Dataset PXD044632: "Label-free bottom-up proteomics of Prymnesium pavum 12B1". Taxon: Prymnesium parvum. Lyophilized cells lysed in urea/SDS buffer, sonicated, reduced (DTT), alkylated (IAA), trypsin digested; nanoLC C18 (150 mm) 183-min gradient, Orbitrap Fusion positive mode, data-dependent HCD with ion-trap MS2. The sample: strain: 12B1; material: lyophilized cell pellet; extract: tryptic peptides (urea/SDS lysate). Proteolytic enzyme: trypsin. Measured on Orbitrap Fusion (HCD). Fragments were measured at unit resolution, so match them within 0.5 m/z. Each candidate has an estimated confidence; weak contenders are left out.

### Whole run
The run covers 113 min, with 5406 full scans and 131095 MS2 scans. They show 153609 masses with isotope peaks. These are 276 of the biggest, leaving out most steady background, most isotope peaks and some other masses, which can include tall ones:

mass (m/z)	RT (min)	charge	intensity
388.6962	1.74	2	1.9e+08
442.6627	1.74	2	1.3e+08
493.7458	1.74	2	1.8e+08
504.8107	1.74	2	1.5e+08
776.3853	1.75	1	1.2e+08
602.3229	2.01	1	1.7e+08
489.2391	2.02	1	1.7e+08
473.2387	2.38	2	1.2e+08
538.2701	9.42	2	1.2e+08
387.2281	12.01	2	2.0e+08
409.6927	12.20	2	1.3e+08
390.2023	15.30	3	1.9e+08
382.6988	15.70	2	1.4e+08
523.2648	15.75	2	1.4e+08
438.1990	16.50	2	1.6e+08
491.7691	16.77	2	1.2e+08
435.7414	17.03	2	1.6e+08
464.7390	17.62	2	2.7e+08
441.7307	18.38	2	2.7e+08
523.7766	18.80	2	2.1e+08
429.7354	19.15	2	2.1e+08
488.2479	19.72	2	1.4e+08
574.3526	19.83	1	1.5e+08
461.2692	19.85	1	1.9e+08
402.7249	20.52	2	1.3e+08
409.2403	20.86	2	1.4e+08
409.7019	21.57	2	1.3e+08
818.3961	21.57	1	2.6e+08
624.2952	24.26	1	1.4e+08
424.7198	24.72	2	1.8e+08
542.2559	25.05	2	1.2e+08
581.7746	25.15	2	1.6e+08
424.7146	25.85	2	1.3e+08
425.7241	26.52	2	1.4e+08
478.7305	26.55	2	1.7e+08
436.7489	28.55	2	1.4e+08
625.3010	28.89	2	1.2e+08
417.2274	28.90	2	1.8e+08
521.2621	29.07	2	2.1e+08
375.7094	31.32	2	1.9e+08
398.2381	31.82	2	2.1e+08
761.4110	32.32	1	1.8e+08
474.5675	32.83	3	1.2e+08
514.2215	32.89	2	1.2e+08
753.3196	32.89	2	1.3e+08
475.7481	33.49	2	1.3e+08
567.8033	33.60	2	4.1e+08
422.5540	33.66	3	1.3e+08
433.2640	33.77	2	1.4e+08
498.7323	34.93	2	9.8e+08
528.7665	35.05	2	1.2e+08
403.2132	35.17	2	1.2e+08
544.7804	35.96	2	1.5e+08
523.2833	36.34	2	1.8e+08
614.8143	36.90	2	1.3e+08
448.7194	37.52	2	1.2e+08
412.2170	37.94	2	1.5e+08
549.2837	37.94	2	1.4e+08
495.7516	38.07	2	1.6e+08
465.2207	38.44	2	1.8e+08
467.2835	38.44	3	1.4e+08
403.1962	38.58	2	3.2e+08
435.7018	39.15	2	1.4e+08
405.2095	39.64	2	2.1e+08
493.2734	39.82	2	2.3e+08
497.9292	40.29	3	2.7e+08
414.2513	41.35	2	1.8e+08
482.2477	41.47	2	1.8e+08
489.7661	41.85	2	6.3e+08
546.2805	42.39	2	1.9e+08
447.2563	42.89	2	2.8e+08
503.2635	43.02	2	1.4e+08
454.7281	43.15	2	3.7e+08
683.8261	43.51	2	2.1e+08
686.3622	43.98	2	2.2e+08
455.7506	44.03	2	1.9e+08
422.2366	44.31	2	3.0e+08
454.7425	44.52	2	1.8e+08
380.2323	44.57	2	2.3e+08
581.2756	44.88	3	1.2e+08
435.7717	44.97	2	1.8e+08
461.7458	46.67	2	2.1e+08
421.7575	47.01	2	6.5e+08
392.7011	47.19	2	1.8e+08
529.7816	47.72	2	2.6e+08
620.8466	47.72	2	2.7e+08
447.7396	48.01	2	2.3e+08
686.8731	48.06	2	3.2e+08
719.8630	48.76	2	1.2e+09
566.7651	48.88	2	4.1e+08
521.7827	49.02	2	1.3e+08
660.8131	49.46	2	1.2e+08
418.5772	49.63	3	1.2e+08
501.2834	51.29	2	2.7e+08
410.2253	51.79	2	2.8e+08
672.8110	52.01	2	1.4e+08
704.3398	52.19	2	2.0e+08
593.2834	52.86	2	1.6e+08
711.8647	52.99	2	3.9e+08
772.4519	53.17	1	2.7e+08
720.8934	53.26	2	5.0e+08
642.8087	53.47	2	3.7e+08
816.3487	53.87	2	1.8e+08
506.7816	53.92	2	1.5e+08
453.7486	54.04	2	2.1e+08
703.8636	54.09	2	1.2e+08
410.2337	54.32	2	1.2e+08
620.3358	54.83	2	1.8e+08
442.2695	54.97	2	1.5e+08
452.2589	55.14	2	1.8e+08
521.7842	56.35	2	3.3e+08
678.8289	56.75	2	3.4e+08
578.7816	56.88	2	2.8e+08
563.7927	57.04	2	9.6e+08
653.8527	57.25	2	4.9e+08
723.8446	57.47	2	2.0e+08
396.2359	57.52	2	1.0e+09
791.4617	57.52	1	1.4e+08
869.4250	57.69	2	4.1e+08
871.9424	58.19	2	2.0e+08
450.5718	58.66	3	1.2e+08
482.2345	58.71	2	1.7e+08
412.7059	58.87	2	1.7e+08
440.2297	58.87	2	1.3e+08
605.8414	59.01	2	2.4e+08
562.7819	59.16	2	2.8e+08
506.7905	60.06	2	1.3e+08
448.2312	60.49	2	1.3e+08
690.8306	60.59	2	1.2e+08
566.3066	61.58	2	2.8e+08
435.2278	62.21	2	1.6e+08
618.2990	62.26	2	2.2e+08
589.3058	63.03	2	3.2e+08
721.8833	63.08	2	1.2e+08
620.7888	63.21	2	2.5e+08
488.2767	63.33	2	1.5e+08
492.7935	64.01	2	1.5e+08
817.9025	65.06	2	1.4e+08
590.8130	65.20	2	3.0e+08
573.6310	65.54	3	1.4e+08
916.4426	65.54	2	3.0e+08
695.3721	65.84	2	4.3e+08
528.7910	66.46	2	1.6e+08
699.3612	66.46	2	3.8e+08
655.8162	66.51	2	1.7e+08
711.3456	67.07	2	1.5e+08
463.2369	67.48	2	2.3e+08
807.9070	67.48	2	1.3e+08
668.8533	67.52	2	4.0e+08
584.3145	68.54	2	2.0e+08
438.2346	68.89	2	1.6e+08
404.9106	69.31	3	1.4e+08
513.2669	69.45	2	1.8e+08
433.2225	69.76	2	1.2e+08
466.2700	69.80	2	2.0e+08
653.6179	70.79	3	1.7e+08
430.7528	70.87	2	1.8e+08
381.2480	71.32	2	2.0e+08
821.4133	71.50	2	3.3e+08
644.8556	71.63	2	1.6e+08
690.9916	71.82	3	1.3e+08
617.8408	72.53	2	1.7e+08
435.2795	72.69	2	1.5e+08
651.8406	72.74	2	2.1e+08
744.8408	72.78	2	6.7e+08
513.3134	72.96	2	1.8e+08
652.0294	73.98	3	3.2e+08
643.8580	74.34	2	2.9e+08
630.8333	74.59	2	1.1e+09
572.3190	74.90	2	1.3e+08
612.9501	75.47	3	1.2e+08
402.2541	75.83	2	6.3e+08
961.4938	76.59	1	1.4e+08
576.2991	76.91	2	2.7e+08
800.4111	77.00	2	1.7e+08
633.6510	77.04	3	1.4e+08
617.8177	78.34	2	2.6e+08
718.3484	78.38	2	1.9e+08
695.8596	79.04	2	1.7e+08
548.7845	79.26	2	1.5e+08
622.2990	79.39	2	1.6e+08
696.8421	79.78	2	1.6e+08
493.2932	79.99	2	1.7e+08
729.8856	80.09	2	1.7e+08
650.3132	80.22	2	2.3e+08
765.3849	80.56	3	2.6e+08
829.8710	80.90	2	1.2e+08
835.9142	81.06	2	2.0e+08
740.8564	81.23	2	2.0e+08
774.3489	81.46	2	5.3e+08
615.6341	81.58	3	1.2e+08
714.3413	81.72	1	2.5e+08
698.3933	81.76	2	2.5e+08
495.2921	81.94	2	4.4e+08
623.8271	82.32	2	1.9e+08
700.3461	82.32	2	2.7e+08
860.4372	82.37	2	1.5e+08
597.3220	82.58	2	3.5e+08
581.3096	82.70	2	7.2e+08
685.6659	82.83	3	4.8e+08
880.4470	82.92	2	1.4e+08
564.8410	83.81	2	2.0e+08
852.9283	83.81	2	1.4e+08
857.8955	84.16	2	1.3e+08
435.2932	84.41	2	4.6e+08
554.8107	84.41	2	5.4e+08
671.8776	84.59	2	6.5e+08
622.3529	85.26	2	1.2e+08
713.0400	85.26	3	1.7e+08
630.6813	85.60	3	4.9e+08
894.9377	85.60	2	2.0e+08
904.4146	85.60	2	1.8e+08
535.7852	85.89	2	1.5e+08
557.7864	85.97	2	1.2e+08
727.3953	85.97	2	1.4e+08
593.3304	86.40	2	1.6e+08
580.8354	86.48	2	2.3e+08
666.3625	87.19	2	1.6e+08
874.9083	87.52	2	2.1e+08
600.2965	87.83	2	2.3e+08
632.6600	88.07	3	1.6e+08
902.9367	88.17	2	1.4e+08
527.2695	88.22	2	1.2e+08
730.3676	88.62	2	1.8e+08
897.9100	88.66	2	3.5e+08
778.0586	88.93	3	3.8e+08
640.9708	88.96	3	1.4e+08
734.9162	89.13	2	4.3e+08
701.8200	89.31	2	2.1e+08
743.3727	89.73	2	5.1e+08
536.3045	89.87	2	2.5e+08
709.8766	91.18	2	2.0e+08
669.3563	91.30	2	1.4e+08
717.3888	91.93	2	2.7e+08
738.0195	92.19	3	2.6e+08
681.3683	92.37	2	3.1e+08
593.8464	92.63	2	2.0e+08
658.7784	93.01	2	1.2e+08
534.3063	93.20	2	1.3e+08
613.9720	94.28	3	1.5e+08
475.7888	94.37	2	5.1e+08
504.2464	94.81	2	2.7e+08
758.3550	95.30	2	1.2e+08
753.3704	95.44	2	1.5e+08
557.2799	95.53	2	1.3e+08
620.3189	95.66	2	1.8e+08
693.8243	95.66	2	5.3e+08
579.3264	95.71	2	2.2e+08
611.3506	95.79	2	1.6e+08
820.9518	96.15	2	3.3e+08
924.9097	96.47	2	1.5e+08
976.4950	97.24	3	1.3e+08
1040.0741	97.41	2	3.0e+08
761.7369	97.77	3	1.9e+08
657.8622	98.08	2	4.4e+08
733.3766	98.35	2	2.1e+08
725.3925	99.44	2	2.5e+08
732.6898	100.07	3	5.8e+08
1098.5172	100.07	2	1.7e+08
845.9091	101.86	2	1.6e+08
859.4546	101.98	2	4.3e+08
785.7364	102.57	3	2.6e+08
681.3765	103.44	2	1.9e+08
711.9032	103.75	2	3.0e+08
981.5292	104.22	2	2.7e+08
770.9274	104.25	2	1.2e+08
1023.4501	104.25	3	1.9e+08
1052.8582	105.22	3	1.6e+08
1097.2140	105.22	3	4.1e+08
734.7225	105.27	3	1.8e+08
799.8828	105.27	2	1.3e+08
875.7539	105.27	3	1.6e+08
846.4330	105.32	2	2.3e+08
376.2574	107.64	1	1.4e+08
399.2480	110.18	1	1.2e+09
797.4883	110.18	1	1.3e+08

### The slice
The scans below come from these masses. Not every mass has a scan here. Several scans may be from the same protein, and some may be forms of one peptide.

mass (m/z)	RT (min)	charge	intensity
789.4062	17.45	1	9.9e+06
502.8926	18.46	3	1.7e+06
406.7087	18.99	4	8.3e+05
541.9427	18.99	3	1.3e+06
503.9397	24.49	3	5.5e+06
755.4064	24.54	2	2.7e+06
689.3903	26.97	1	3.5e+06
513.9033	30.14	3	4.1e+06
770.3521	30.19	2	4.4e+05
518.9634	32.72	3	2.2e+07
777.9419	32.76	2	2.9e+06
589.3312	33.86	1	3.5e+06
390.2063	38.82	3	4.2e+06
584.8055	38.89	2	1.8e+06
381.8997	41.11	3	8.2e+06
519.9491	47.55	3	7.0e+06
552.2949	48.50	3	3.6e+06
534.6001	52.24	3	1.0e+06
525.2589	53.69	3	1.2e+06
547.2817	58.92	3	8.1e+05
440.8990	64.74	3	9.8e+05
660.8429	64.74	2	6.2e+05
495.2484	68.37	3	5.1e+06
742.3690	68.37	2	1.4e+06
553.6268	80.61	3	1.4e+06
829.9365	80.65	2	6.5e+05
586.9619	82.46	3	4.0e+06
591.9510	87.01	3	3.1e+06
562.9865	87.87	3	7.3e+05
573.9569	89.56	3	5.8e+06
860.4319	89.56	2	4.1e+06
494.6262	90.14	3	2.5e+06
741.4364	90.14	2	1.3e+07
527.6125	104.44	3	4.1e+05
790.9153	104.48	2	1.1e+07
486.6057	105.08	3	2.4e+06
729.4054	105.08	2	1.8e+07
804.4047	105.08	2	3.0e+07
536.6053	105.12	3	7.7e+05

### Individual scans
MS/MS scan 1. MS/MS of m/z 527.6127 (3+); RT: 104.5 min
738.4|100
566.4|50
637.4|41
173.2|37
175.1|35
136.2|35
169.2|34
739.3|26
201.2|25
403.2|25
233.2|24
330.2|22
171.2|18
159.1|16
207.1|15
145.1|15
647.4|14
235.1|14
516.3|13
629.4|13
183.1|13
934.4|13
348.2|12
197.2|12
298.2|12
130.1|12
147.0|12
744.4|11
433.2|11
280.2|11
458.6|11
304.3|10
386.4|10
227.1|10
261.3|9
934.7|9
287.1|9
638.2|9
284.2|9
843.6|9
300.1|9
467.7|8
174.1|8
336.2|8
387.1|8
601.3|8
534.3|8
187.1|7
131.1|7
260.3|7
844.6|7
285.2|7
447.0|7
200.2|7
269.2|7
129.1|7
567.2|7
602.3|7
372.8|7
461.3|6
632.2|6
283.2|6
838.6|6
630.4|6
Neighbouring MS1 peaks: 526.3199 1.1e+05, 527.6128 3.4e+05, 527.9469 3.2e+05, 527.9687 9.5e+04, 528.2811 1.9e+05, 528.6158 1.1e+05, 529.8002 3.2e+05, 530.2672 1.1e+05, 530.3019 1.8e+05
Interpretation: LSFLGEPVTAYVER
Match confidence: confident
Source protein: BRK domain-containing protein (AB1Y20_013409, A0AB34IFQ7)
Peak assignments: 175.1 = y1; 304.3 = y2; 403.2 = y3; 566.4 = y4; 637.4 = y5; 738.4 = y6; 467.7 = y8²⁺; 201.2 = b2; 348.2 = b3; 461.3 = b4; 647.4 = b6; 744.4 = b7; 372.8 = b7²⁺; 843.6 = b8; 287.1 = y2-NH3; 183.1 = b2-H2O; 330.2 = b3-H2O; 629.4 = b6-H2O; 173.2 = a2; 136.2 = imm. Y; 638.2 = y5+i; 739.3 = y6+i

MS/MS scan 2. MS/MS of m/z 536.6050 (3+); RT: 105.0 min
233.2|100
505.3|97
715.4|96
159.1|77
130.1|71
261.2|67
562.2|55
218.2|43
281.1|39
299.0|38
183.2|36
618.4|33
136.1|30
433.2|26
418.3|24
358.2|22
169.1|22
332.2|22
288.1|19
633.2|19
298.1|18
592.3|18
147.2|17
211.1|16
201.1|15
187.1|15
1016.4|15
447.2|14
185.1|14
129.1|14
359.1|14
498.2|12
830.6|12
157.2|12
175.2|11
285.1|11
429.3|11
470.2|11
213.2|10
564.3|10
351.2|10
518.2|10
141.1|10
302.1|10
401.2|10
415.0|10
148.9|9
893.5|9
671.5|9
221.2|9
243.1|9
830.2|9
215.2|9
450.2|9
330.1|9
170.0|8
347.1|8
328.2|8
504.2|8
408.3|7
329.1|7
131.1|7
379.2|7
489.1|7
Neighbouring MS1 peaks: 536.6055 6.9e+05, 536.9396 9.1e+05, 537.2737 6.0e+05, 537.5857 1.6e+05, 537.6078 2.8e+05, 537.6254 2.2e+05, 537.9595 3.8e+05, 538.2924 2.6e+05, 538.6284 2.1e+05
Interpretation: FLAPYWDPISAEAK
Match confidence: confident
Source protein: Protein kinase domain-containing protein (AB1Y20_011543, A0AB34IJG1)
Peak assignments: 147.2 = y1; 218.2 = y2; 347.1 = y3; 418.3 = y4; 505.3 = y5; 618.4 = y6; 715.4 = y7; 358.2 = y7²⁺; 830.6 = y8; 1016.4 = y9; 261.2 = b2; 332.2 = b3; 429.3 = b4; 592.3 = b5; 893.5 = b7; 129.1 = y1-H2O; 233.2 = a2; 136.1 = imm. Y; 159.1 = imm. W

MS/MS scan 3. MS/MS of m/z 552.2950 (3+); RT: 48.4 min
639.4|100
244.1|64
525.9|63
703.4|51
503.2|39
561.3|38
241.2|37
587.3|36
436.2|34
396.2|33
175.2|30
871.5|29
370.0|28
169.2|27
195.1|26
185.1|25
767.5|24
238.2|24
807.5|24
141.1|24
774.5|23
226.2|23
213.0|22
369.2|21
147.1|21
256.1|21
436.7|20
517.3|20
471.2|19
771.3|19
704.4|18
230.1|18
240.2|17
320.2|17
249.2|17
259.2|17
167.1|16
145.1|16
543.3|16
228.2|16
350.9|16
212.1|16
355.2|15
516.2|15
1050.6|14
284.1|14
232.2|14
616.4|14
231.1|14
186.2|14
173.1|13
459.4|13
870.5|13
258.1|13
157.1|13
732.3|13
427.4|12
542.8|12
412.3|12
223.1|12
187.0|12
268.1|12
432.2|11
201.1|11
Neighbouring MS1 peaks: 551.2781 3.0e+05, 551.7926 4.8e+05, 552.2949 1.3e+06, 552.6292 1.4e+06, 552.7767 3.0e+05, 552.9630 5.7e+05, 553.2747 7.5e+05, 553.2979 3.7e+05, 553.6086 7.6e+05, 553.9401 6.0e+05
Interpretation: QEEFAPSVKPAVQPK
Match confidence: confident
Source protein: Eukaryotic translation initiation factor 3 subunit C (AB1Y20_020245, A0AB34JWN6)
Peak assignments: 147.1 = y1; 244.1 = y2; 471.2 = y4; 639.4 = y6; 320.2 = y6²⁺; 767.5 = y7; 1050.6 = y10; 525.9 = y10²⁺; 561.3 = y11²⁺; 258.1 = b2; 226.2 = y2-H2O; 355.2 = y3-NH3; 240.2 = b2-H2O; 370.0 = b3-NH3; 516.2 = b4-H2O; 587.3 = b5-H2O; 230.1 = a2

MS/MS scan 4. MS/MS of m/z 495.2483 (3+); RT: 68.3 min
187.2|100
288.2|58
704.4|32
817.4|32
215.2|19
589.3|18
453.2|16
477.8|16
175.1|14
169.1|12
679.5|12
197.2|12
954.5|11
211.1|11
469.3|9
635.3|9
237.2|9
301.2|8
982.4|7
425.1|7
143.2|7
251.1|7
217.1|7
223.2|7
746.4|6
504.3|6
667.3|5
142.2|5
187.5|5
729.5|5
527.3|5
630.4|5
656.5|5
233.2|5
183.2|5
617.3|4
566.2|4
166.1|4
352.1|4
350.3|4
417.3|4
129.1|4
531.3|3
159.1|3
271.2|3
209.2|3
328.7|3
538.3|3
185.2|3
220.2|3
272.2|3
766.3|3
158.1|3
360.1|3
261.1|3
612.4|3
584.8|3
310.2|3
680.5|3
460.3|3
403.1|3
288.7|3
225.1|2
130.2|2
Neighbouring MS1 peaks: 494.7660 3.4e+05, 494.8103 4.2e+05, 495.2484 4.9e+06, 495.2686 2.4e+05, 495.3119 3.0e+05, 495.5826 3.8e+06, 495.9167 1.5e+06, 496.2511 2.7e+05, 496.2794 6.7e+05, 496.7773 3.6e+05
Interpretation: TLTDVHIDGEDLR
Match confidence: confident
Source protein: BRK domain-containing protein (AB1Y20_013409, A0AB34IFQ7)
Peak assignments: 175.1 = y1; 288.2 = y2; 589.3 = y5; 704.4 = y6; 817.4 = y7; 954.5 = y8; 477.8 = y8²⁺; 527.3 = y9²⁺; 584.8 = y10²⁺; 635.3 = y11²⁺; 215.2 = b2; 667.3 = b6; 158.1 = y1-NH3; 271.2 = y2-NH3; 197.2 = b2-H2O; 187.2 = a2

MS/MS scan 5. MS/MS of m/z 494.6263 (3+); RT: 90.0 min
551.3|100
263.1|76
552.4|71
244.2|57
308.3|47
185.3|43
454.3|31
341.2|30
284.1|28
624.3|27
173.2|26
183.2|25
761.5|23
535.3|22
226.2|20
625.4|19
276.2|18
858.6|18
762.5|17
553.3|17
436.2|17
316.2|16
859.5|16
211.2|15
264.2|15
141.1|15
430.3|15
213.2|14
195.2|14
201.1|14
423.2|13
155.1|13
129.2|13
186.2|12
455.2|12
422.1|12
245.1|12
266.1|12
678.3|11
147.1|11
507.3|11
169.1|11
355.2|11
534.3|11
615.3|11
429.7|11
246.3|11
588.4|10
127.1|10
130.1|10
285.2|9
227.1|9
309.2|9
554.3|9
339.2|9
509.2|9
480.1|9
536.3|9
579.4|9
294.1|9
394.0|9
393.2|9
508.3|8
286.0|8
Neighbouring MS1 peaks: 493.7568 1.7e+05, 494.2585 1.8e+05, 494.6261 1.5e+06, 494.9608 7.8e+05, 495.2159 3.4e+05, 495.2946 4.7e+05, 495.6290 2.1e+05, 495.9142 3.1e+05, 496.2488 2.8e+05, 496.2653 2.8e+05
Interpretation: VLGPADAPPLPPLPK
Match confidence: confident
Source protein: Nitrate reductase (AB1Y20_022761, A0AB34JHZ0)
Peak assignments: 147.1 = y1; 244.2 = y2; 454.3 = y4; 551.3 = y5; 761.5 = y7; 858.6 = y8; 430.3 = y8²⁺; 213.2 = b2; 624.3 = b7; 129.2 = y1-H2O; 226.2 = y2-H2O; 534.3 = y5-NH3; 195.2 = b2-H2O; 535.3 = b6-H2O; 185.3 = a2; 455.2 = y4+i; 536.3 = b6-H2O+i

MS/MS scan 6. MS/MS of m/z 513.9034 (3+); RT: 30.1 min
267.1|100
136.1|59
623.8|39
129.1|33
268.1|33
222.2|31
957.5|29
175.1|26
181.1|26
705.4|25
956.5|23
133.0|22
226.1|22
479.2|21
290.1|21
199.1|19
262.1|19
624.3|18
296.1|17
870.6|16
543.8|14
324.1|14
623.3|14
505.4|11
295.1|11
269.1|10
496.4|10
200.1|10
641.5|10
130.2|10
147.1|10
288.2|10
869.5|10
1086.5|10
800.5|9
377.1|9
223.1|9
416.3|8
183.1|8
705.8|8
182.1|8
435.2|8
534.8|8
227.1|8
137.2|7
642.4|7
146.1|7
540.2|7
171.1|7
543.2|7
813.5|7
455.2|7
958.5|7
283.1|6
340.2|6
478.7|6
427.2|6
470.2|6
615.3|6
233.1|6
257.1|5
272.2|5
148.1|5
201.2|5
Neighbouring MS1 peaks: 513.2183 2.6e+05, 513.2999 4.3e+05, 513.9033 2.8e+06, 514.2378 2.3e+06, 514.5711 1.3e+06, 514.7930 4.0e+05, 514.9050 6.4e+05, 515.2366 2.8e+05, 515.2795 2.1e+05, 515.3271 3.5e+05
Interpretation: MYC(+57.02)ESGGNKPQLR
Match confidence: confident
Source protein: BRK domain-containing protein (AB1Y20_013409, A0AB34IFQ7)
Peak assignments: 175.1 = y1; 288.2 = y2; 416.3 = y3; 257.1 = y4²⁺; 641.5 = y5; 869.5 = y8; 435.2 = y8²⁺; 956.5 = y9; 479.2 = y9²⁺; 543.2 = y10²⁺; 295.1 = b2; 455.2 = b3; 496.4 = y4-NH3; 624.3 = y5-NH3; 505.4 = b9-H2O²⁺; 267.1 = a2; 427.2 = a3; 623.3 = y11²⁺ or y5-H2O; 136.1 = imm. Y

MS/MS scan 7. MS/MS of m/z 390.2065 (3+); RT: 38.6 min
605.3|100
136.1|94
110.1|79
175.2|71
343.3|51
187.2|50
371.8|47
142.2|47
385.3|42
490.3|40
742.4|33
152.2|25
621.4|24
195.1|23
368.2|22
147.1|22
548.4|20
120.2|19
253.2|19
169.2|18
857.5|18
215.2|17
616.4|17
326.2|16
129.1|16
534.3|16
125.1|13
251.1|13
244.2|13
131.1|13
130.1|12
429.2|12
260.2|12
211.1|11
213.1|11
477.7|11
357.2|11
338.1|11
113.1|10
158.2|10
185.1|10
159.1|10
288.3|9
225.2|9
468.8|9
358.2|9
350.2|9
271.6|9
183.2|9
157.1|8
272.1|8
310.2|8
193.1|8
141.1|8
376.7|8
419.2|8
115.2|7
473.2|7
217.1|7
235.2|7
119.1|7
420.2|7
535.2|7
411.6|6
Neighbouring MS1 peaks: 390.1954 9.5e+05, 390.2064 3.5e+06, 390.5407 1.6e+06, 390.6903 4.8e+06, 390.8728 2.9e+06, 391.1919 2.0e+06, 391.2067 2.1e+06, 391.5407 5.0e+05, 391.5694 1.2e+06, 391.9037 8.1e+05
Interpretation: LTPDHGYPLR
Match confidence: confident
Source protein: Nitrate reductase (AB1Y20_022761, A0AB34JHZ0)
Peak assignments: 175.2 = y1; 288.3 = y2; 385.3 = y3; 548.4 = y4; 605.3 = y5; 742.4 = y6; 371.8 = y6²⁺; 857.5 = y7; 429.2 = y7²⁺; 477.7 = y8²⁺; 215.2 = b2; 621.4 = b6; 157.1 = y1-H2O; 158.2 = y1-NH3; 368.2 = y3-NH3; 187.2 = a2; 110.1 = imm. H; 136.1 = imm. Y

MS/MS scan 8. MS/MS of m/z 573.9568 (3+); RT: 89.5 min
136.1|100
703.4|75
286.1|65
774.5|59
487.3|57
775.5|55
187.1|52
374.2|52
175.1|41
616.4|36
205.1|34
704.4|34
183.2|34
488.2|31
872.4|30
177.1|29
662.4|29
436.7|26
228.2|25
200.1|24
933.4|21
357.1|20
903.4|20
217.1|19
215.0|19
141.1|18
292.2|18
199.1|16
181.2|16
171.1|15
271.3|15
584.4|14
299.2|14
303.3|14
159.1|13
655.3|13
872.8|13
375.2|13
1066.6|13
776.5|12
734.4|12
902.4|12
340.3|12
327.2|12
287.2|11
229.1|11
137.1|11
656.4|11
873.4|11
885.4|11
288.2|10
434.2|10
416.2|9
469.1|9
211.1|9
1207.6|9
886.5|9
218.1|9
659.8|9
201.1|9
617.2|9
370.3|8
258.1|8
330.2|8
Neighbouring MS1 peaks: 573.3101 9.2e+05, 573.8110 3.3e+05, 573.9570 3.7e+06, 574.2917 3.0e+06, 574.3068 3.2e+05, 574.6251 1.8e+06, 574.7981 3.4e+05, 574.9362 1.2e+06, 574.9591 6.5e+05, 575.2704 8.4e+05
Interpretation: ADVVQAAYQASELAQR
Match confidence: confident
Source protein: Peptidase M24 domain-containing protein (AB1Y20_009655, A0AB34K0Z8)
Peak assignments: 175.1 = y1; 303.3 = y2; 374.2 = y3; 487.3 = y4; 616.4 = y5; 703.4 = y6; 774.5 = y7; 902.4 = y8; 1207.6 = y11; 187.1 = b2; 286.1 = b3; 584.4 = b6; 655.3 = b7; 885.4 = y8-NH3; 159.1 = a2; 258.1 = a3; 136.1 = imm. Y; 375.2 = y3+i; 704.4 = y6+i

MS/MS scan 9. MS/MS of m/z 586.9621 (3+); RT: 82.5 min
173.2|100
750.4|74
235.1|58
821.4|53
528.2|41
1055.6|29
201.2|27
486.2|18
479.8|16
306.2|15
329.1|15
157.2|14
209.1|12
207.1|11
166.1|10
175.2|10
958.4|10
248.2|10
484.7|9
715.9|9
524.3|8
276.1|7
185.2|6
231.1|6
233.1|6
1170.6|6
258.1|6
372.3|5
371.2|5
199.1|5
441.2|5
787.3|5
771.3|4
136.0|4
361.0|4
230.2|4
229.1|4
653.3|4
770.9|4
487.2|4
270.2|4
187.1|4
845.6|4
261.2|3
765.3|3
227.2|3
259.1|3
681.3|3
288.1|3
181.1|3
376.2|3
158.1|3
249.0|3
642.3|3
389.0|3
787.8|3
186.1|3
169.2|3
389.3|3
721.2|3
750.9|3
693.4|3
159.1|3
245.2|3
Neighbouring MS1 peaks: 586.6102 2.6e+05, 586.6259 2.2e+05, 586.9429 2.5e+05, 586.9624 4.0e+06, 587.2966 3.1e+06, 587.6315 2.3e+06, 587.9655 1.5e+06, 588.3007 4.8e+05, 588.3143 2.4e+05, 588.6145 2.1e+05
Interpretation: SLQFLDPHAPEYVSR
Match confidence: confident
Source protein: Eukaryotic translation initiation factor 3 subunit C (AB1Y20_020245, A0AB34JWN6)
Peak assignments: 175.2 = y1; 181.1 = y3²⁺; 524.3 = y4; 653.3 = y5; 750.4 = y6; 821.4 = y7; 958.4 = y8; 479.8 = y8²⁺; 1055.6 = y9; 528.2 = y9²⁺; 1170.6 = y10; 642.3 = y11²⁺; 715.9 = y12²⁺; 201.2 = b2; 329.1 = b3; 157.2 = y1-H2O; 245.2 = y2-NH3; 173.2 = a2; 136.0 = imm. Y

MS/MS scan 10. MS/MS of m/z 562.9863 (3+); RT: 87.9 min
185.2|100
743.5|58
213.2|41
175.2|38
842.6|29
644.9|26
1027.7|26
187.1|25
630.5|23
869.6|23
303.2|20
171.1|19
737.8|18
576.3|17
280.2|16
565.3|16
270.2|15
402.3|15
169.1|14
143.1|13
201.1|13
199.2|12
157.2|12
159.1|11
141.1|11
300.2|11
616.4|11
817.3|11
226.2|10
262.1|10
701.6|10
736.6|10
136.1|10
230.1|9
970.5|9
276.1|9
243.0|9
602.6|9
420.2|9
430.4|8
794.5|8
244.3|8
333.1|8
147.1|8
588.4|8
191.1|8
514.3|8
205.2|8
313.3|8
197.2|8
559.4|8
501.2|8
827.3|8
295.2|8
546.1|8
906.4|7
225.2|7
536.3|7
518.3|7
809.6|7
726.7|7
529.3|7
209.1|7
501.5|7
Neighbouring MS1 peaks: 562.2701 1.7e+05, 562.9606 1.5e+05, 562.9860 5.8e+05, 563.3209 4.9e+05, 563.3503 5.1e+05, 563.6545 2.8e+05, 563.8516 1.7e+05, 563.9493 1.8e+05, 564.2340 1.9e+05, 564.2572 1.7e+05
Interpretation: VLGEGGFGQVLEVVKR
Match confidence: possible
Alternative assignments: VLGEGGFGQVIEVVKR [possible]
Mass alone cannot separate the I and L versions.
Source protein: cGMP-dependent protein kinase (AB1Y20_020340, A0AB34JUU7)
Peak assignments (first sequence): 175.2 = y1; 303.2 = y2; 402.3 = y3; 501.5 = y4; 630.5 = y5; 743.5 = y6; 842.6 = y7; 1027.7 = y9; 514.3 = y9²⁺; 616.4 = y11²⁺; 644.9 = y12²⁺; 737.8 = y14²⁺; 794.5 = y15²⁺; 213.2 = b2; 270.2 = b3; 529.3 = b11²⁺; 157.2 = y1-H2O; 185.2 = a2

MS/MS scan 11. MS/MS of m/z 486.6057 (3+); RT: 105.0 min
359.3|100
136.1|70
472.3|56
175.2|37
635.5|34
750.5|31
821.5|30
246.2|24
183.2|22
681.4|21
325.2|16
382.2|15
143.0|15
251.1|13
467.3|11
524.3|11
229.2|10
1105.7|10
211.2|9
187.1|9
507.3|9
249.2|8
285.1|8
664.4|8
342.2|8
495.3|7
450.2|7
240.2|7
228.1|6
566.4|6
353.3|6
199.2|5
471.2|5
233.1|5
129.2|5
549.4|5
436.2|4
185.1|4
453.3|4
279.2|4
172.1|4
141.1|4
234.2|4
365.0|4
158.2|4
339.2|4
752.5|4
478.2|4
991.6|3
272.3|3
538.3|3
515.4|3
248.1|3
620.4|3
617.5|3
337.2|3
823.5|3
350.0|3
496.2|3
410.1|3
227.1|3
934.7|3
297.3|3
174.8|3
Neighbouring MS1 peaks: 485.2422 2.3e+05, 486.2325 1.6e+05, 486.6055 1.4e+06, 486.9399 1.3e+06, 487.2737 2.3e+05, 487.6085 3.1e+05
Interpretation: AAPLNGLADYIIAR
Match confidence: confident
Source protein: Geranylgeranyl diphosphate synthase (AB1Y20_020703, A0AB34JU98)
Peak assignments: 175.2 = y1; 246.2 = y2; 359.3 = y3; 472.3 = y4; 635.5 = y5; 750.5 = y6; 821.5 = y7; 934.7 = y8; 991.6 = y9; 1105.7 = y10; 143.0 = b2; 240.2 = b3; 353.3 = b4; 467.3 = b5; 524.3 = b6; 823.5 = b9; 158.2 = y1-NH3; 229.2 = y2-NH3; 342.2 = y3-NH3; 617.5 = y5-H2O; 507.3 = b6-NH3; 620.4 = b7-NH3; 325.2 = a4; 136.1 = imm. Y

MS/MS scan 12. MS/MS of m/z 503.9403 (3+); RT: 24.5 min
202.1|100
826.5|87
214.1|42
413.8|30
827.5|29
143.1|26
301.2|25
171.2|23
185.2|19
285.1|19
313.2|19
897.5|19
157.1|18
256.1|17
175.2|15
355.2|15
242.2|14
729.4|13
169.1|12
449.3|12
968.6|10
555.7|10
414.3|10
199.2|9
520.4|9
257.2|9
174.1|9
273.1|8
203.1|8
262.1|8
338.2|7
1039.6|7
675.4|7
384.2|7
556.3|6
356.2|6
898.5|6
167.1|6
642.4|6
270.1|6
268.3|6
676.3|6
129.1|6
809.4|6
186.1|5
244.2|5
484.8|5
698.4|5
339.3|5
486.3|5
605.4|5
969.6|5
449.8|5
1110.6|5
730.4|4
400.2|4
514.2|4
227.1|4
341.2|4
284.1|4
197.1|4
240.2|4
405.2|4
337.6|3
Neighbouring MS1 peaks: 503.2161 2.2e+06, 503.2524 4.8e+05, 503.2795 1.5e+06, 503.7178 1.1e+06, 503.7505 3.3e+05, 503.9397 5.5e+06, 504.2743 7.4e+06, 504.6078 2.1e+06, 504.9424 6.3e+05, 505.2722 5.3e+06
Interpretation: SNVVAAAAPSQNRPK
Match confidence: confident
Source protein: cGMP-dependent protein kinase (AB1Y20_020340, A0AB34JUU7)
Peak assignments: 244.2 = y2; 642.4 = y5; 729.4 = y6; 826.5 = y7; 413.8 = y7²⁺; 897.5 = y8; 449.3 = y8²⁺; 968.6 = y9; 484.8 = y9²⁺; 1039.6 = y10; 520.4 = y10²⁺; 605.4 = y12²⁺; 202.1 = b2; 301.2 = b3; 129.1 = y1-H2O; 809.4 = y7-NH3; 185.2 = b2-NH3; 284.1 = b3-NH3; 174.1 = a2; 273.1 = a3; 555.7 = b12²⁺ or y11²⁺; 730.4 = y6+i; 827.5 = y7+i; 898.5 = y8+i; 969.6 = y9+i

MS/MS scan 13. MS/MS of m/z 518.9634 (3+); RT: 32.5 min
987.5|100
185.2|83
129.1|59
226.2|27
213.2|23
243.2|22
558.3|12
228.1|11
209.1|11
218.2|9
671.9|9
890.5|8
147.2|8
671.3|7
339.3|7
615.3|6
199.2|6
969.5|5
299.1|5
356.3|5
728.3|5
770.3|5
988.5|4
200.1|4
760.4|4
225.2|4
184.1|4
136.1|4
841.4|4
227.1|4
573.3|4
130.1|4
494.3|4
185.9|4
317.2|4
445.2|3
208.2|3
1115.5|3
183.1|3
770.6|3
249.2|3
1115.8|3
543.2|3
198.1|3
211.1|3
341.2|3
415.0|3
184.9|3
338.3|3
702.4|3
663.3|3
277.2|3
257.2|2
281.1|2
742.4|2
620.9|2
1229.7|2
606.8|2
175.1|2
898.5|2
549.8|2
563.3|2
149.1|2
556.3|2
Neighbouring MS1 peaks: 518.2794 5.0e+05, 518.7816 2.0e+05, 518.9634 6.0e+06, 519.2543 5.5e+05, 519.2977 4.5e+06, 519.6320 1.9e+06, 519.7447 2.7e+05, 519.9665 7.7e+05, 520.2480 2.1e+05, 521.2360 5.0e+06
Interpretation: VIINKPSTEQQVAK
Match confidence: confident
Source protein: Peptidase M24 domain-containing protein (AB1Y20_009655, A0AB34K0Z8)
Peak assignments: 147.2 = y1; 218.2 = y2; 317.2 = y3; 445.2 = y4; 573.3 = y5; 702.4 = y6; 890.5 = y8; 987.5 = y9; 494.3 = y9²⁺; 558.3 = y10²⁺; 1229.7 = y11; 615.3 = y11²⁺; 671.9 = y12²⁺; 213.2 = b2; 129.1 = y1-H2O; 969.5 = y9-H2O; 185.2 = a2; 988.5 = y9+i

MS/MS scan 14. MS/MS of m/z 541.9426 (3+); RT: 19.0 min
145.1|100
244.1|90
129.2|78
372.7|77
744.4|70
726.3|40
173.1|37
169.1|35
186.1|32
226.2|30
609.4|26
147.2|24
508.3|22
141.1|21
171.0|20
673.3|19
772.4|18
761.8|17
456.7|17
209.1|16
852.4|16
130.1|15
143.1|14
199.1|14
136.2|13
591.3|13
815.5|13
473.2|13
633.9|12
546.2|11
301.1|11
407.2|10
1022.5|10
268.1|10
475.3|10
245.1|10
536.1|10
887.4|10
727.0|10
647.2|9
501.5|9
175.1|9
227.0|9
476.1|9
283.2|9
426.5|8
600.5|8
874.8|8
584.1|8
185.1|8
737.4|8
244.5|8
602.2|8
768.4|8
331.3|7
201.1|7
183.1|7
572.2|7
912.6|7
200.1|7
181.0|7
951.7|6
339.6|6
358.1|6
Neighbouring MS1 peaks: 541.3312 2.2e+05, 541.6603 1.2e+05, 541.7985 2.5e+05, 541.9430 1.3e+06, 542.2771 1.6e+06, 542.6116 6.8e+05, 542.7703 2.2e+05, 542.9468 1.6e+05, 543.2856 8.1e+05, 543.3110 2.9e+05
Interpretation: TAGKDEAVDKTTYPK
Match confidence: confident
Source protein: Geranylgeranyl diphosphate synthase (AB1Y20_020703, A0AB34JU98)
Peak assignments: 147.2 = y1; 244.1 = y2; 407.2 = y3; 508.3 = y4; 609.4 = y5; 737.4 = y6; 852.4 = y7; 1022.5 = y9; 633.9 = y11²⁺; 726.3 = y13²⁺; 761.8 = y14²⁺; 173.1 = b2; 358.1 = b4; 473.2 = b5; 602.2 = b6; 673.3 = b7; 772.4 = b8; 887.4 = b9; 129.2 = y1-H2O; 226.2 = y2-H2O; 591.3 = y5-H2O; 600.5 = b12-H2O²⁺; 145.1 = a2; 536.1 = precursor-H2O³⁺; 136.2 = imm. Y

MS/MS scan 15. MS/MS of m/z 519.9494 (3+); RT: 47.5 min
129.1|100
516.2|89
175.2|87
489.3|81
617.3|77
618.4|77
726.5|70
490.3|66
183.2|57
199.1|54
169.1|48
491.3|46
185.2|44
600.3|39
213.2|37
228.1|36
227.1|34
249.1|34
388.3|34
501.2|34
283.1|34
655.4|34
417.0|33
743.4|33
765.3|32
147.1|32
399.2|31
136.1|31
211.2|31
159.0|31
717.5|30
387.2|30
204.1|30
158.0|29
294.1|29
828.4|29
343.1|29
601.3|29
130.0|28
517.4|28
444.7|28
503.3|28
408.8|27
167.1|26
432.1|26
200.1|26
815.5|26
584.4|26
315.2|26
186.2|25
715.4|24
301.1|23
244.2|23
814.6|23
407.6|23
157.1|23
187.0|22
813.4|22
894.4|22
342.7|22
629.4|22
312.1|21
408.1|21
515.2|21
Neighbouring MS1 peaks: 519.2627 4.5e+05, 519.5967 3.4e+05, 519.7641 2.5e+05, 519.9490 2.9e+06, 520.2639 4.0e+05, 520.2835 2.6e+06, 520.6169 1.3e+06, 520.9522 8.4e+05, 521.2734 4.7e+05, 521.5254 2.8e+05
Interpretation: AWEKARAAAAAAAAAR with an M+2 precursor
Match confidence: possible
Alternative assignments: SRAVTGGDVVDVARR [unlikely]
The fragments do not clearly separate these candidates.
Source protein: Uncharacterized protein (AB1Y20_013392, A0AB34III9), if the peptide is right
Peak assignments (first sequence): 175.2 = y1; 388.3 = y4; 814.6 = y10; 387.2 = b3; 515.2 = b4; 813.4 = b7; 343.1 = b10³⁺; 157.1 = y1-H2O; 228.1 = y2-H2O; 584.4 = y7-NH3; 407.6 = b7²⁺ or y10²⁺; 743.4 = y9 or y15²⁺; 159.0 = imm. W

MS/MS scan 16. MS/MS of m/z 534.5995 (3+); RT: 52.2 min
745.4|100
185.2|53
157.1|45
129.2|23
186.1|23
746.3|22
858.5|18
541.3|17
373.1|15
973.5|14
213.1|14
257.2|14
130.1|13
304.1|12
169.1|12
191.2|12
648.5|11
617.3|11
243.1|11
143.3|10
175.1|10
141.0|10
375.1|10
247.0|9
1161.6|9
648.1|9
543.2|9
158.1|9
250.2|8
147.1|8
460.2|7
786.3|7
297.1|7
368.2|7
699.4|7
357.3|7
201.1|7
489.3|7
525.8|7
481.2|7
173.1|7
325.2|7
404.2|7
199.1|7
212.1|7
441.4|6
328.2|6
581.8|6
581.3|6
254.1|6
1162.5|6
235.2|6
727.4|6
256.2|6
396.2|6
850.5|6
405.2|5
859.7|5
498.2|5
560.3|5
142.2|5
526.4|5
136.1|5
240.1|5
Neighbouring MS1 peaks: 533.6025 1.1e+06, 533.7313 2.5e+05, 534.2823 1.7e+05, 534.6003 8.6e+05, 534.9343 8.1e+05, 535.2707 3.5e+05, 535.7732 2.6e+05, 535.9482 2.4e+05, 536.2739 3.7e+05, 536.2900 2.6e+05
Interpretation: LAANAGMDIPDETRK
Match confidence: confident
Source protein: RRM domain-containing protein (AB1Y20_021630, A0AB34JIT6)
Peak assignments: 147.1 = y1; 404.2 = y3; 648.5 = y5; 745.4 = y6; 858.5 = y7; 973.5 = y8; 1161.6 = y10; 581.3 = y10²⁺; 185.2 = b2; 256.2 = b3; 441.4 = b5; 498.2 = b6; 129.2 = y1-H2O; 481.2 = b6-NH3; 526.4 = b11-H2O²⁺; 157.1 = a2; 373.1 = b8²⁺ or y6²⁺; 746.3 = y6+i; 859.7 = y7+i; 1162.5 = y10+i

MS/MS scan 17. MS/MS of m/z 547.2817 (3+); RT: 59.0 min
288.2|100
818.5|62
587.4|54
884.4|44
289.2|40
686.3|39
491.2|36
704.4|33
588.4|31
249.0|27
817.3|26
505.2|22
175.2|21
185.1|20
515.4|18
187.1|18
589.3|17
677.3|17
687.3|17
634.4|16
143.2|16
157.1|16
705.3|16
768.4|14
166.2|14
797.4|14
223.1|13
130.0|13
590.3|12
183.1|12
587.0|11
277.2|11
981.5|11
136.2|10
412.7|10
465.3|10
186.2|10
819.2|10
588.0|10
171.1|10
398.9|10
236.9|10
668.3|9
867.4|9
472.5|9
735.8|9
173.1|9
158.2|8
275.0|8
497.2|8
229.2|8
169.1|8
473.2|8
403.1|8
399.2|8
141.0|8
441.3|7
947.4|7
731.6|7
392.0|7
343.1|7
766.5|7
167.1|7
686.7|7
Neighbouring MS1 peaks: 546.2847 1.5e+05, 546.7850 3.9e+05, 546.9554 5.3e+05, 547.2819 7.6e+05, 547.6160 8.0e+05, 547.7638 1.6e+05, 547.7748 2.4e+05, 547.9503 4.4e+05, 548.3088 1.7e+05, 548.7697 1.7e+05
Against scan 4, the neutral mass is about 156.10 Da heavier. Recurring here: that scan's y1, y2, y5, y6 and y7.
Interpretation: RTLTDVHIDGEDLR
Match confidence: confident
Source protein: BRK domain-containing protein (AB1Y20_013409, A0AB34IFQ7)
Peak assignments: 175.2 = y1; 288.2 = y2; 589.3 = y5; 704.4 = y6; 817.3 = y7; 236.9 = b4²⁺; 587.4 = b5; 686.3 = b6; 412.7 = b7²⁺; 157.1 = y1-H2O; 705.3 = y6+i

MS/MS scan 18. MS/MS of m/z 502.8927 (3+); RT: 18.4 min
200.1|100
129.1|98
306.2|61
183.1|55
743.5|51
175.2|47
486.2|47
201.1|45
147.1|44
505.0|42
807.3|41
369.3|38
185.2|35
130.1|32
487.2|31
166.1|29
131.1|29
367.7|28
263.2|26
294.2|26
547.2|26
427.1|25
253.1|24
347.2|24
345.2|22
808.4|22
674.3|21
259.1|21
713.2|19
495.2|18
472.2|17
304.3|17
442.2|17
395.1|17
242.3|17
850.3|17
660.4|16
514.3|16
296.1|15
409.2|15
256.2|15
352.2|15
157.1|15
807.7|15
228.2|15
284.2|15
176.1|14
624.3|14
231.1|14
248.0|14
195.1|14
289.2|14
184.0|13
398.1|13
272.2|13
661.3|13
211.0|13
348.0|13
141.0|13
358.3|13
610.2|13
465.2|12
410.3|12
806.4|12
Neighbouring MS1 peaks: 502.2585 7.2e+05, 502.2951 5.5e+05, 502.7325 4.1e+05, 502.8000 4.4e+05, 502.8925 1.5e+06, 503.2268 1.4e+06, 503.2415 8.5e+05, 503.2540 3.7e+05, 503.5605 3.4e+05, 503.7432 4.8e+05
Interpretation: not identified

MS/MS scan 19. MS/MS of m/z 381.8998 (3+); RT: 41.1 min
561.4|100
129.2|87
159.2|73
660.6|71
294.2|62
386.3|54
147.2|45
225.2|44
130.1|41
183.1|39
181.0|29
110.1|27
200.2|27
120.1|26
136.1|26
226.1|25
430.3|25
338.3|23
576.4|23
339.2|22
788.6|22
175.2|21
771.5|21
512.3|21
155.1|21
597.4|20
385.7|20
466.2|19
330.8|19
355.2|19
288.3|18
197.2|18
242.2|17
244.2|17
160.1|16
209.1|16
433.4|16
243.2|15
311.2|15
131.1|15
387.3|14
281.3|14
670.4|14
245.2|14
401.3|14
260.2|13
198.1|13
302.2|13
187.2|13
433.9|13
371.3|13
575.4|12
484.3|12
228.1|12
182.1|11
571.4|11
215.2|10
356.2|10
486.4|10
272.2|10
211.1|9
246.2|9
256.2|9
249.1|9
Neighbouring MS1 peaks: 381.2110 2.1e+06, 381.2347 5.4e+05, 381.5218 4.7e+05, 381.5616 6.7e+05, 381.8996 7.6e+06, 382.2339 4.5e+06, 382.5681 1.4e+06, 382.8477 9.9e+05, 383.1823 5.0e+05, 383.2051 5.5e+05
Interpretation: KIMLAIGELR
Match confidence: likely
Source protein: SAM domain-containing protein (AB1Y20_010277, A0AB34K8G0), if the peptide is right
Peak assignments: 175.2 = y1; 288.3 = y2; 294.2 = y5²⁺; 771.5 = y7; 386.3 = y7²⁺; 242.2 = b2; 187.2 = b3²⁺; 486.4 = b4; 670.4 = b6; 225.2 = b2-NH3; 355.2 = b3-H2O or b7-H2O²⁺

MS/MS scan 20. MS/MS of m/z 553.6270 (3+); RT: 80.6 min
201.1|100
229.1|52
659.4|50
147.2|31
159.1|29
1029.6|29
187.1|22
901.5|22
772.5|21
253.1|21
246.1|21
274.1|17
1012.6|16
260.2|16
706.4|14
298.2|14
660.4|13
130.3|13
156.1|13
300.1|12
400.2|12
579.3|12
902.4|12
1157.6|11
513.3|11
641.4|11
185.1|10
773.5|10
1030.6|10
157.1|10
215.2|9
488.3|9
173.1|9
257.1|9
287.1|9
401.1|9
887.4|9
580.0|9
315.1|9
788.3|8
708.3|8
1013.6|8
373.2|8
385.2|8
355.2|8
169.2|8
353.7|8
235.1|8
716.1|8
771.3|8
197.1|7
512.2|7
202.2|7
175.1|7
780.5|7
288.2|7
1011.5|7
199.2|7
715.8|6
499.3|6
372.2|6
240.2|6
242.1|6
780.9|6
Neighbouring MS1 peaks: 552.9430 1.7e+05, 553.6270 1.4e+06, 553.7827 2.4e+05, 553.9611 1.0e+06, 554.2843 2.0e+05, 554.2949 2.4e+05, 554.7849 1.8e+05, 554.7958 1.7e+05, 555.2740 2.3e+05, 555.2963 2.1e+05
Interpretation: VESWKQEIGNDLIK
Match confidence: confident
Source protein: Peptidyl-prolyl cis-trans isomerase (AB1Y20_008354, A0AB34ITC5)
Peak assignments: 147.2 = y1; 260.2 = y2; 373.2 = y3; 187.1 = y3²⁺; 488.3 = y4; 659.4 = y6; 772.5 = y7; 901.5 = y8; 1029.6 = y9; 1157.6 = y10; 579.3 = y10²⁺; 716.1 = y12²⁺; 780.5 = y13²⁺; 229.1 = b2; 887.4 = b7; 242.1 = y2-H2O; 355.2 = y3-H2O; 641.4 = y6-H2O; 1011.5 = y9-H2O; 771.3 = y13-H2O²⁺; 298.2 = b3-H2O; 201.1 = a2; 159.1 = imm. W; 660.4 = y6+i; 773.5 = y7+i; 902.4 = y8+i; 1030.6 = y9+i

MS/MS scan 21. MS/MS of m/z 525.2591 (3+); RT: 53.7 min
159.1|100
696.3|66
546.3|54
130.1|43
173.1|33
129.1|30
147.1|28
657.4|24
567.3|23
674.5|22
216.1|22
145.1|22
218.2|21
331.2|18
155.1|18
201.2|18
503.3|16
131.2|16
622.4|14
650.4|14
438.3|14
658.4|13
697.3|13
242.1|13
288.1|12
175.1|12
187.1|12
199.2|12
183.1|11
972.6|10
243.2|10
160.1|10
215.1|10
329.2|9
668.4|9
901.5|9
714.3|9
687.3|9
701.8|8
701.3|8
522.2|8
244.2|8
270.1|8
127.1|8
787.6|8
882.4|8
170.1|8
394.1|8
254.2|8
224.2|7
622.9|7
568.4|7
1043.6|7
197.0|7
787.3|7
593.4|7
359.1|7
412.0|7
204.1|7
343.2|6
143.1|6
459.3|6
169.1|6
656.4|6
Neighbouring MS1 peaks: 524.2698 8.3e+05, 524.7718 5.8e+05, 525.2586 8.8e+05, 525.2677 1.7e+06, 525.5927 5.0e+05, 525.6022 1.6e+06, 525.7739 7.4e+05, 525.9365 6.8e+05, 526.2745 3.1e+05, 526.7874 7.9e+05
Interpretation: ATSAEAAANHFTNIR
Match confidence: confident
Source protein: P-type Ca(2+) transporter (AB1Y20_019760, A0AB34JSQ9)
Peak assignments: 175.1 = y1; 288.1 = y2; 503.3 = y4; 650.4 = y5; 901.5 = y7; 972.6 = y8; 1043.6 = y9; 522.2 = y9²⁺; 622.4 = y11²⁺; 701.8 = y13²⁺; 173.1 = b2; 331.2 = b4; 270.1 = y2-H2O; 155.1 = b2-H2O; 242.1 = b3-H2O; 145.1 = a2

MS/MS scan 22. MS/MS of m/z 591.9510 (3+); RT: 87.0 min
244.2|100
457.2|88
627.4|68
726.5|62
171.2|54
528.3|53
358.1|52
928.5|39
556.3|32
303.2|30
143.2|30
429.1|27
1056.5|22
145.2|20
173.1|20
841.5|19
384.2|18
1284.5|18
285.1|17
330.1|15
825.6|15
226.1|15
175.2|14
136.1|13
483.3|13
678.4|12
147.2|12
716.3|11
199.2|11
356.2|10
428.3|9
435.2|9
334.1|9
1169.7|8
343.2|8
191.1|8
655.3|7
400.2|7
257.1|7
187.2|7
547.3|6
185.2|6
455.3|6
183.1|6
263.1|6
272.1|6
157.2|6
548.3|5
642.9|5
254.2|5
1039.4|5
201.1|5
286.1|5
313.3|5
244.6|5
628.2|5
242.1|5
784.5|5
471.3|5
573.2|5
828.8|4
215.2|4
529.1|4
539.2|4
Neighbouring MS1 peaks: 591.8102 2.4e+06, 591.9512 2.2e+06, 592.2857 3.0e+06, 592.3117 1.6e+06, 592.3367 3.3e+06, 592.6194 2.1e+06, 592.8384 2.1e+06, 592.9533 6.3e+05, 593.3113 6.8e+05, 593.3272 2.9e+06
Interpretation: VATAFDLQSYMEDKR
Match confidence: confident
Source protein: Geranylgeranyl diphosphate synthase (AB1Y20_020703, A0AB34JU98)
Peak assignments: 175.2 = y1; 303.2 = y2; 547.3 = y4; 678.4 = y5; 841.5 = y6; 928.5 = y7; 1056.5 = y8; 1169.7 = y9; 1284.5 = y10; 642.9 = y10²⁺; 429.1 = y10³⁺; 716.3 = y11²⁺; 171.2 = b2; 272.1 = b3; 343.2 = b4; 157.2 = y1-H2O; 285.1 = y2-H2O; 400.2 = y3-H2O; 254.2 = b3-H2O; 143.2 = a2; 244.2 = a3; 136.1 = imm. Y

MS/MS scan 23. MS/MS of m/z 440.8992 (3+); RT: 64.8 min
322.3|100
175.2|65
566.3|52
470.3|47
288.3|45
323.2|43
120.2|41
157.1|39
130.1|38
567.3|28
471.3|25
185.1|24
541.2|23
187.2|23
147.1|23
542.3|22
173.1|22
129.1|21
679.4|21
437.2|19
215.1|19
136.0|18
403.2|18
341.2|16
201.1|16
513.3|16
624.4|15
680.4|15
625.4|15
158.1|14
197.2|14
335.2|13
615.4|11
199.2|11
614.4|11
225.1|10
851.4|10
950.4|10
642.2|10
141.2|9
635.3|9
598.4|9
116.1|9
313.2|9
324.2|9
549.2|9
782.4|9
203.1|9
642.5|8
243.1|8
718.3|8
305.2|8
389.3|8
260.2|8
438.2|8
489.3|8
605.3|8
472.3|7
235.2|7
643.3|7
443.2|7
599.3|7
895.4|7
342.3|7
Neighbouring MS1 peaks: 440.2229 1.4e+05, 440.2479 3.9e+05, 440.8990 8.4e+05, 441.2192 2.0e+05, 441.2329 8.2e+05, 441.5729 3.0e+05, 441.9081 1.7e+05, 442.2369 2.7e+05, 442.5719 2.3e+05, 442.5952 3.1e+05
Interpretation: RLAEATLEDFR
Match confidence: confident
Source protein: BRK domain-containing protein (AB1Y20_013409, A0AB34IFQ7)
Peak assignments: 175.2 = y1; 322.3 = y2; 437.2 = y3; 566.3 = y4; 679.4 = y5; 851.4 = y7; 341.2 = b3; 470.3 = b4; 541.2 = b5; 443.2 = b8²⁺; 157.1 = y1-H2O; 305.2 = y2-NH3; 549.2 = y4-NH3; 624.4 = b6-H2O; 129.1 = a1; 120.2 = imm. F; 438.2 = y3+i

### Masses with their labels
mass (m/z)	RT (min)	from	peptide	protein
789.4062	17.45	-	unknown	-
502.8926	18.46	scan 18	unknown	-
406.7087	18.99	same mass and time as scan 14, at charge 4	TAGKDEAVDKTTYPK	Geranylgeranyl diphosphate synthase (A0AB34JU98)
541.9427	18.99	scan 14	TAGKDEAVDKTTYPK	Geranylgeranyl diphosphate synthase (A0AB34JU98)
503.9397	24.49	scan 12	SNVVAAAAPSQNRPK	cGMP-dependent protein kinase (A0AB34JUU7)
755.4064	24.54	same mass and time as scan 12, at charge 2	SNVVAAAAPSQNRPK	cGMP-dependent protein kinase (A0AB34JUU7)
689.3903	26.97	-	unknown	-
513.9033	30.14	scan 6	MYC(+57.02)ESGGNKPQLR	BRK domain-containing protein (A0AB34IFQ7)
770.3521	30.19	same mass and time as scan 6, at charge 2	MYC(+57.02)ESGGNKPQLR	BRK domain-containing protein (A0AB34IFQ7)
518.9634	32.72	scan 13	VIINKPSTEQQVAK	Peptidase M24 domain-containing protein (A0AB34K0Z8)
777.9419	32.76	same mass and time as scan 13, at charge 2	VIINKPSTEQQVAK	Peptidase M24 domain-containing protein (A0AB34K0Z8)
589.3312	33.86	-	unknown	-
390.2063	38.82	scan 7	LTPDHGYPLR	Nitrate reductase (A0AB34JHZ0)
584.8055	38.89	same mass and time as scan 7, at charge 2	LTPDHGYPLR	Nitrate reductase (A0AB34JHZ0)
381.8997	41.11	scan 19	KIMLAIGELR (uncertain)	SAM domain-containing protein (A0AB34K8G0), if the peptide is right
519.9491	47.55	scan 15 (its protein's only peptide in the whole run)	AWEKARAAAAAAAAAR with an M+2 precursor (only a guess)	Uncharacterized protein (A0AB34III9), if the peptide is right (rests on one peptide)
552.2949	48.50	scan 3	QEEFAPSVKPAVQPK	Eukaryotic translation initiation factor 3 subunit C (A0AB34JWN6)
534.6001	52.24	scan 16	LAANAGMDIPDETRK	RRM domain-containing protein (A0AB34JIT6)
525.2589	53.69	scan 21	ATSAEAAANHFTNIR	P-type Ca(2+) transporter (A0AB34JSQ9)
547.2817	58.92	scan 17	RTLTDVHIDGEDLR	BRK domain-containing protein (A0AB34IFQ7)
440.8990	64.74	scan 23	RLAEATLEDFR	BRK domain-containing protein (A0AB34IFQ7)
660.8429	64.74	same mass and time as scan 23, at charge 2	RLAEATLEDFR	BRK domain-containing protein (A0AB34IFQ7)
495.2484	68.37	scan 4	TLTDVHIDGEDLR	BRK domain-containing protein (A0AB34IFQ7)
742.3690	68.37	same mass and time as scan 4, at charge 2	TLTDVHIDGEDLR	BRK domain-containing protein (A0AB34IFQ7)
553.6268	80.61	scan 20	VESWKQEIGNDLIK	Peptidyl-prolyl cis-trans isomerase (A0AB34ITC5)
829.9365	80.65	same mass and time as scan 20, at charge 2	VESWKQEIGNDLIK	Peptidyl-prolyl cis-trans isomerase (A0AB34ITC5)
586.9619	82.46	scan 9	SLQFLDPHAPEYVSR	Eukaryotic translation initiation factor 3 subunit C (A0AB34JWN6)
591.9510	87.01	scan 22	VATAFDLQSYMEDKR	Geranylgeranyl diphosphate synthase (A0AB34JU98)
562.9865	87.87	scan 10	VLGEGGFGQVLEVVKR (I or L uncertain)	cGMP-dependent protein kinase (A0AB34JUU7)
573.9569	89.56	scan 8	ADVVQAAYQASELAQR	Peptidase M24 domain-containing protein (A0AB34K0Z8)
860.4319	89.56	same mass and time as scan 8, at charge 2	ADVVQAAYQASELAQR	Peptidase M24 domain-containing protein (A0AB34K0Z8)
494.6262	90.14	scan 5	VLGPADAPPLPPLPK	Nitrate reductase (A0AB34JHZ0)
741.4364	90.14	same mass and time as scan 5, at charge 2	VLGPADAPPLPPLPK	Nitrate reductase (A0AB34JHZ0)
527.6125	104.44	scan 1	LSFLGEPVTAYVER	BRK domain-containing protein (A0AB34IFQ7)
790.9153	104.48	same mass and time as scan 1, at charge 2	LSFLGEPVTAYVER	BRK domain-containing protein (A0AB34IFQ7)
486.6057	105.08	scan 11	AAPLNGLADYIIAR	Geranylgeranyl diphosphate synthase (A0AB34JU98)
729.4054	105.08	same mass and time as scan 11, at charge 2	AAPLNGLADYIIAR	Geranylgeranyl diphosphate synthase (A0AB34JU98)
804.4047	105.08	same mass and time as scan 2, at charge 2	FLAPYWDPISAEAK	Protein kinase domain-containing protein (A0AB34IJG1)
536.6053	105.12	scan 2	FLAPYWDPISAEAK	Protein kinase domain-containing protein (A0AB34IJG1)

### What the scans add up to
- Scans 1, 4, 6, 17 and 23: 5 peptides of BRK domain-containing protein (AB1Y20_013409, A0AB34IFQ7). These scans cover residues 55-65, 479-491, 1268-1281 and 1396-1409 of its 1529 residues.
- Scans 3 and 9: 2 peptides of Eukaryotic translation initiation factor 3 subunit C (AB1Y20_020245, A0AB34JWN6). These scans cover residues 230-244 and 396-410 of its 985 residues.
- Scans 5 and 7: 2 peptides of Nitrate reductase (AB1Y20_022761, A0AB34JHZ0). These scans cover residues 243-252 and 471-485 of its 848 residues.
- Scans 8 and 13: 2 peptides of Peptidase M24 domain-containing protein (AB1Y20_009655, A0AB34K0Z8). These scans cover residues 161-176 and 221-234 of its 404 residues.
- Scans 10 and 12: 2 peptides of cGMP-dependent protein kinase (AB1Y20_020340, A0AB34JUU7). These scans cover residues 157-171 and 647-662 of its 984 residues.
- Scans 11, 14 and 22: 3 peptides of Geranylgeranyl diphosphate synthase (AB1Y20_020703, A0AB34JU98). These scans cover residues 35-49, 275-289 and 318-331 of its 333 residues.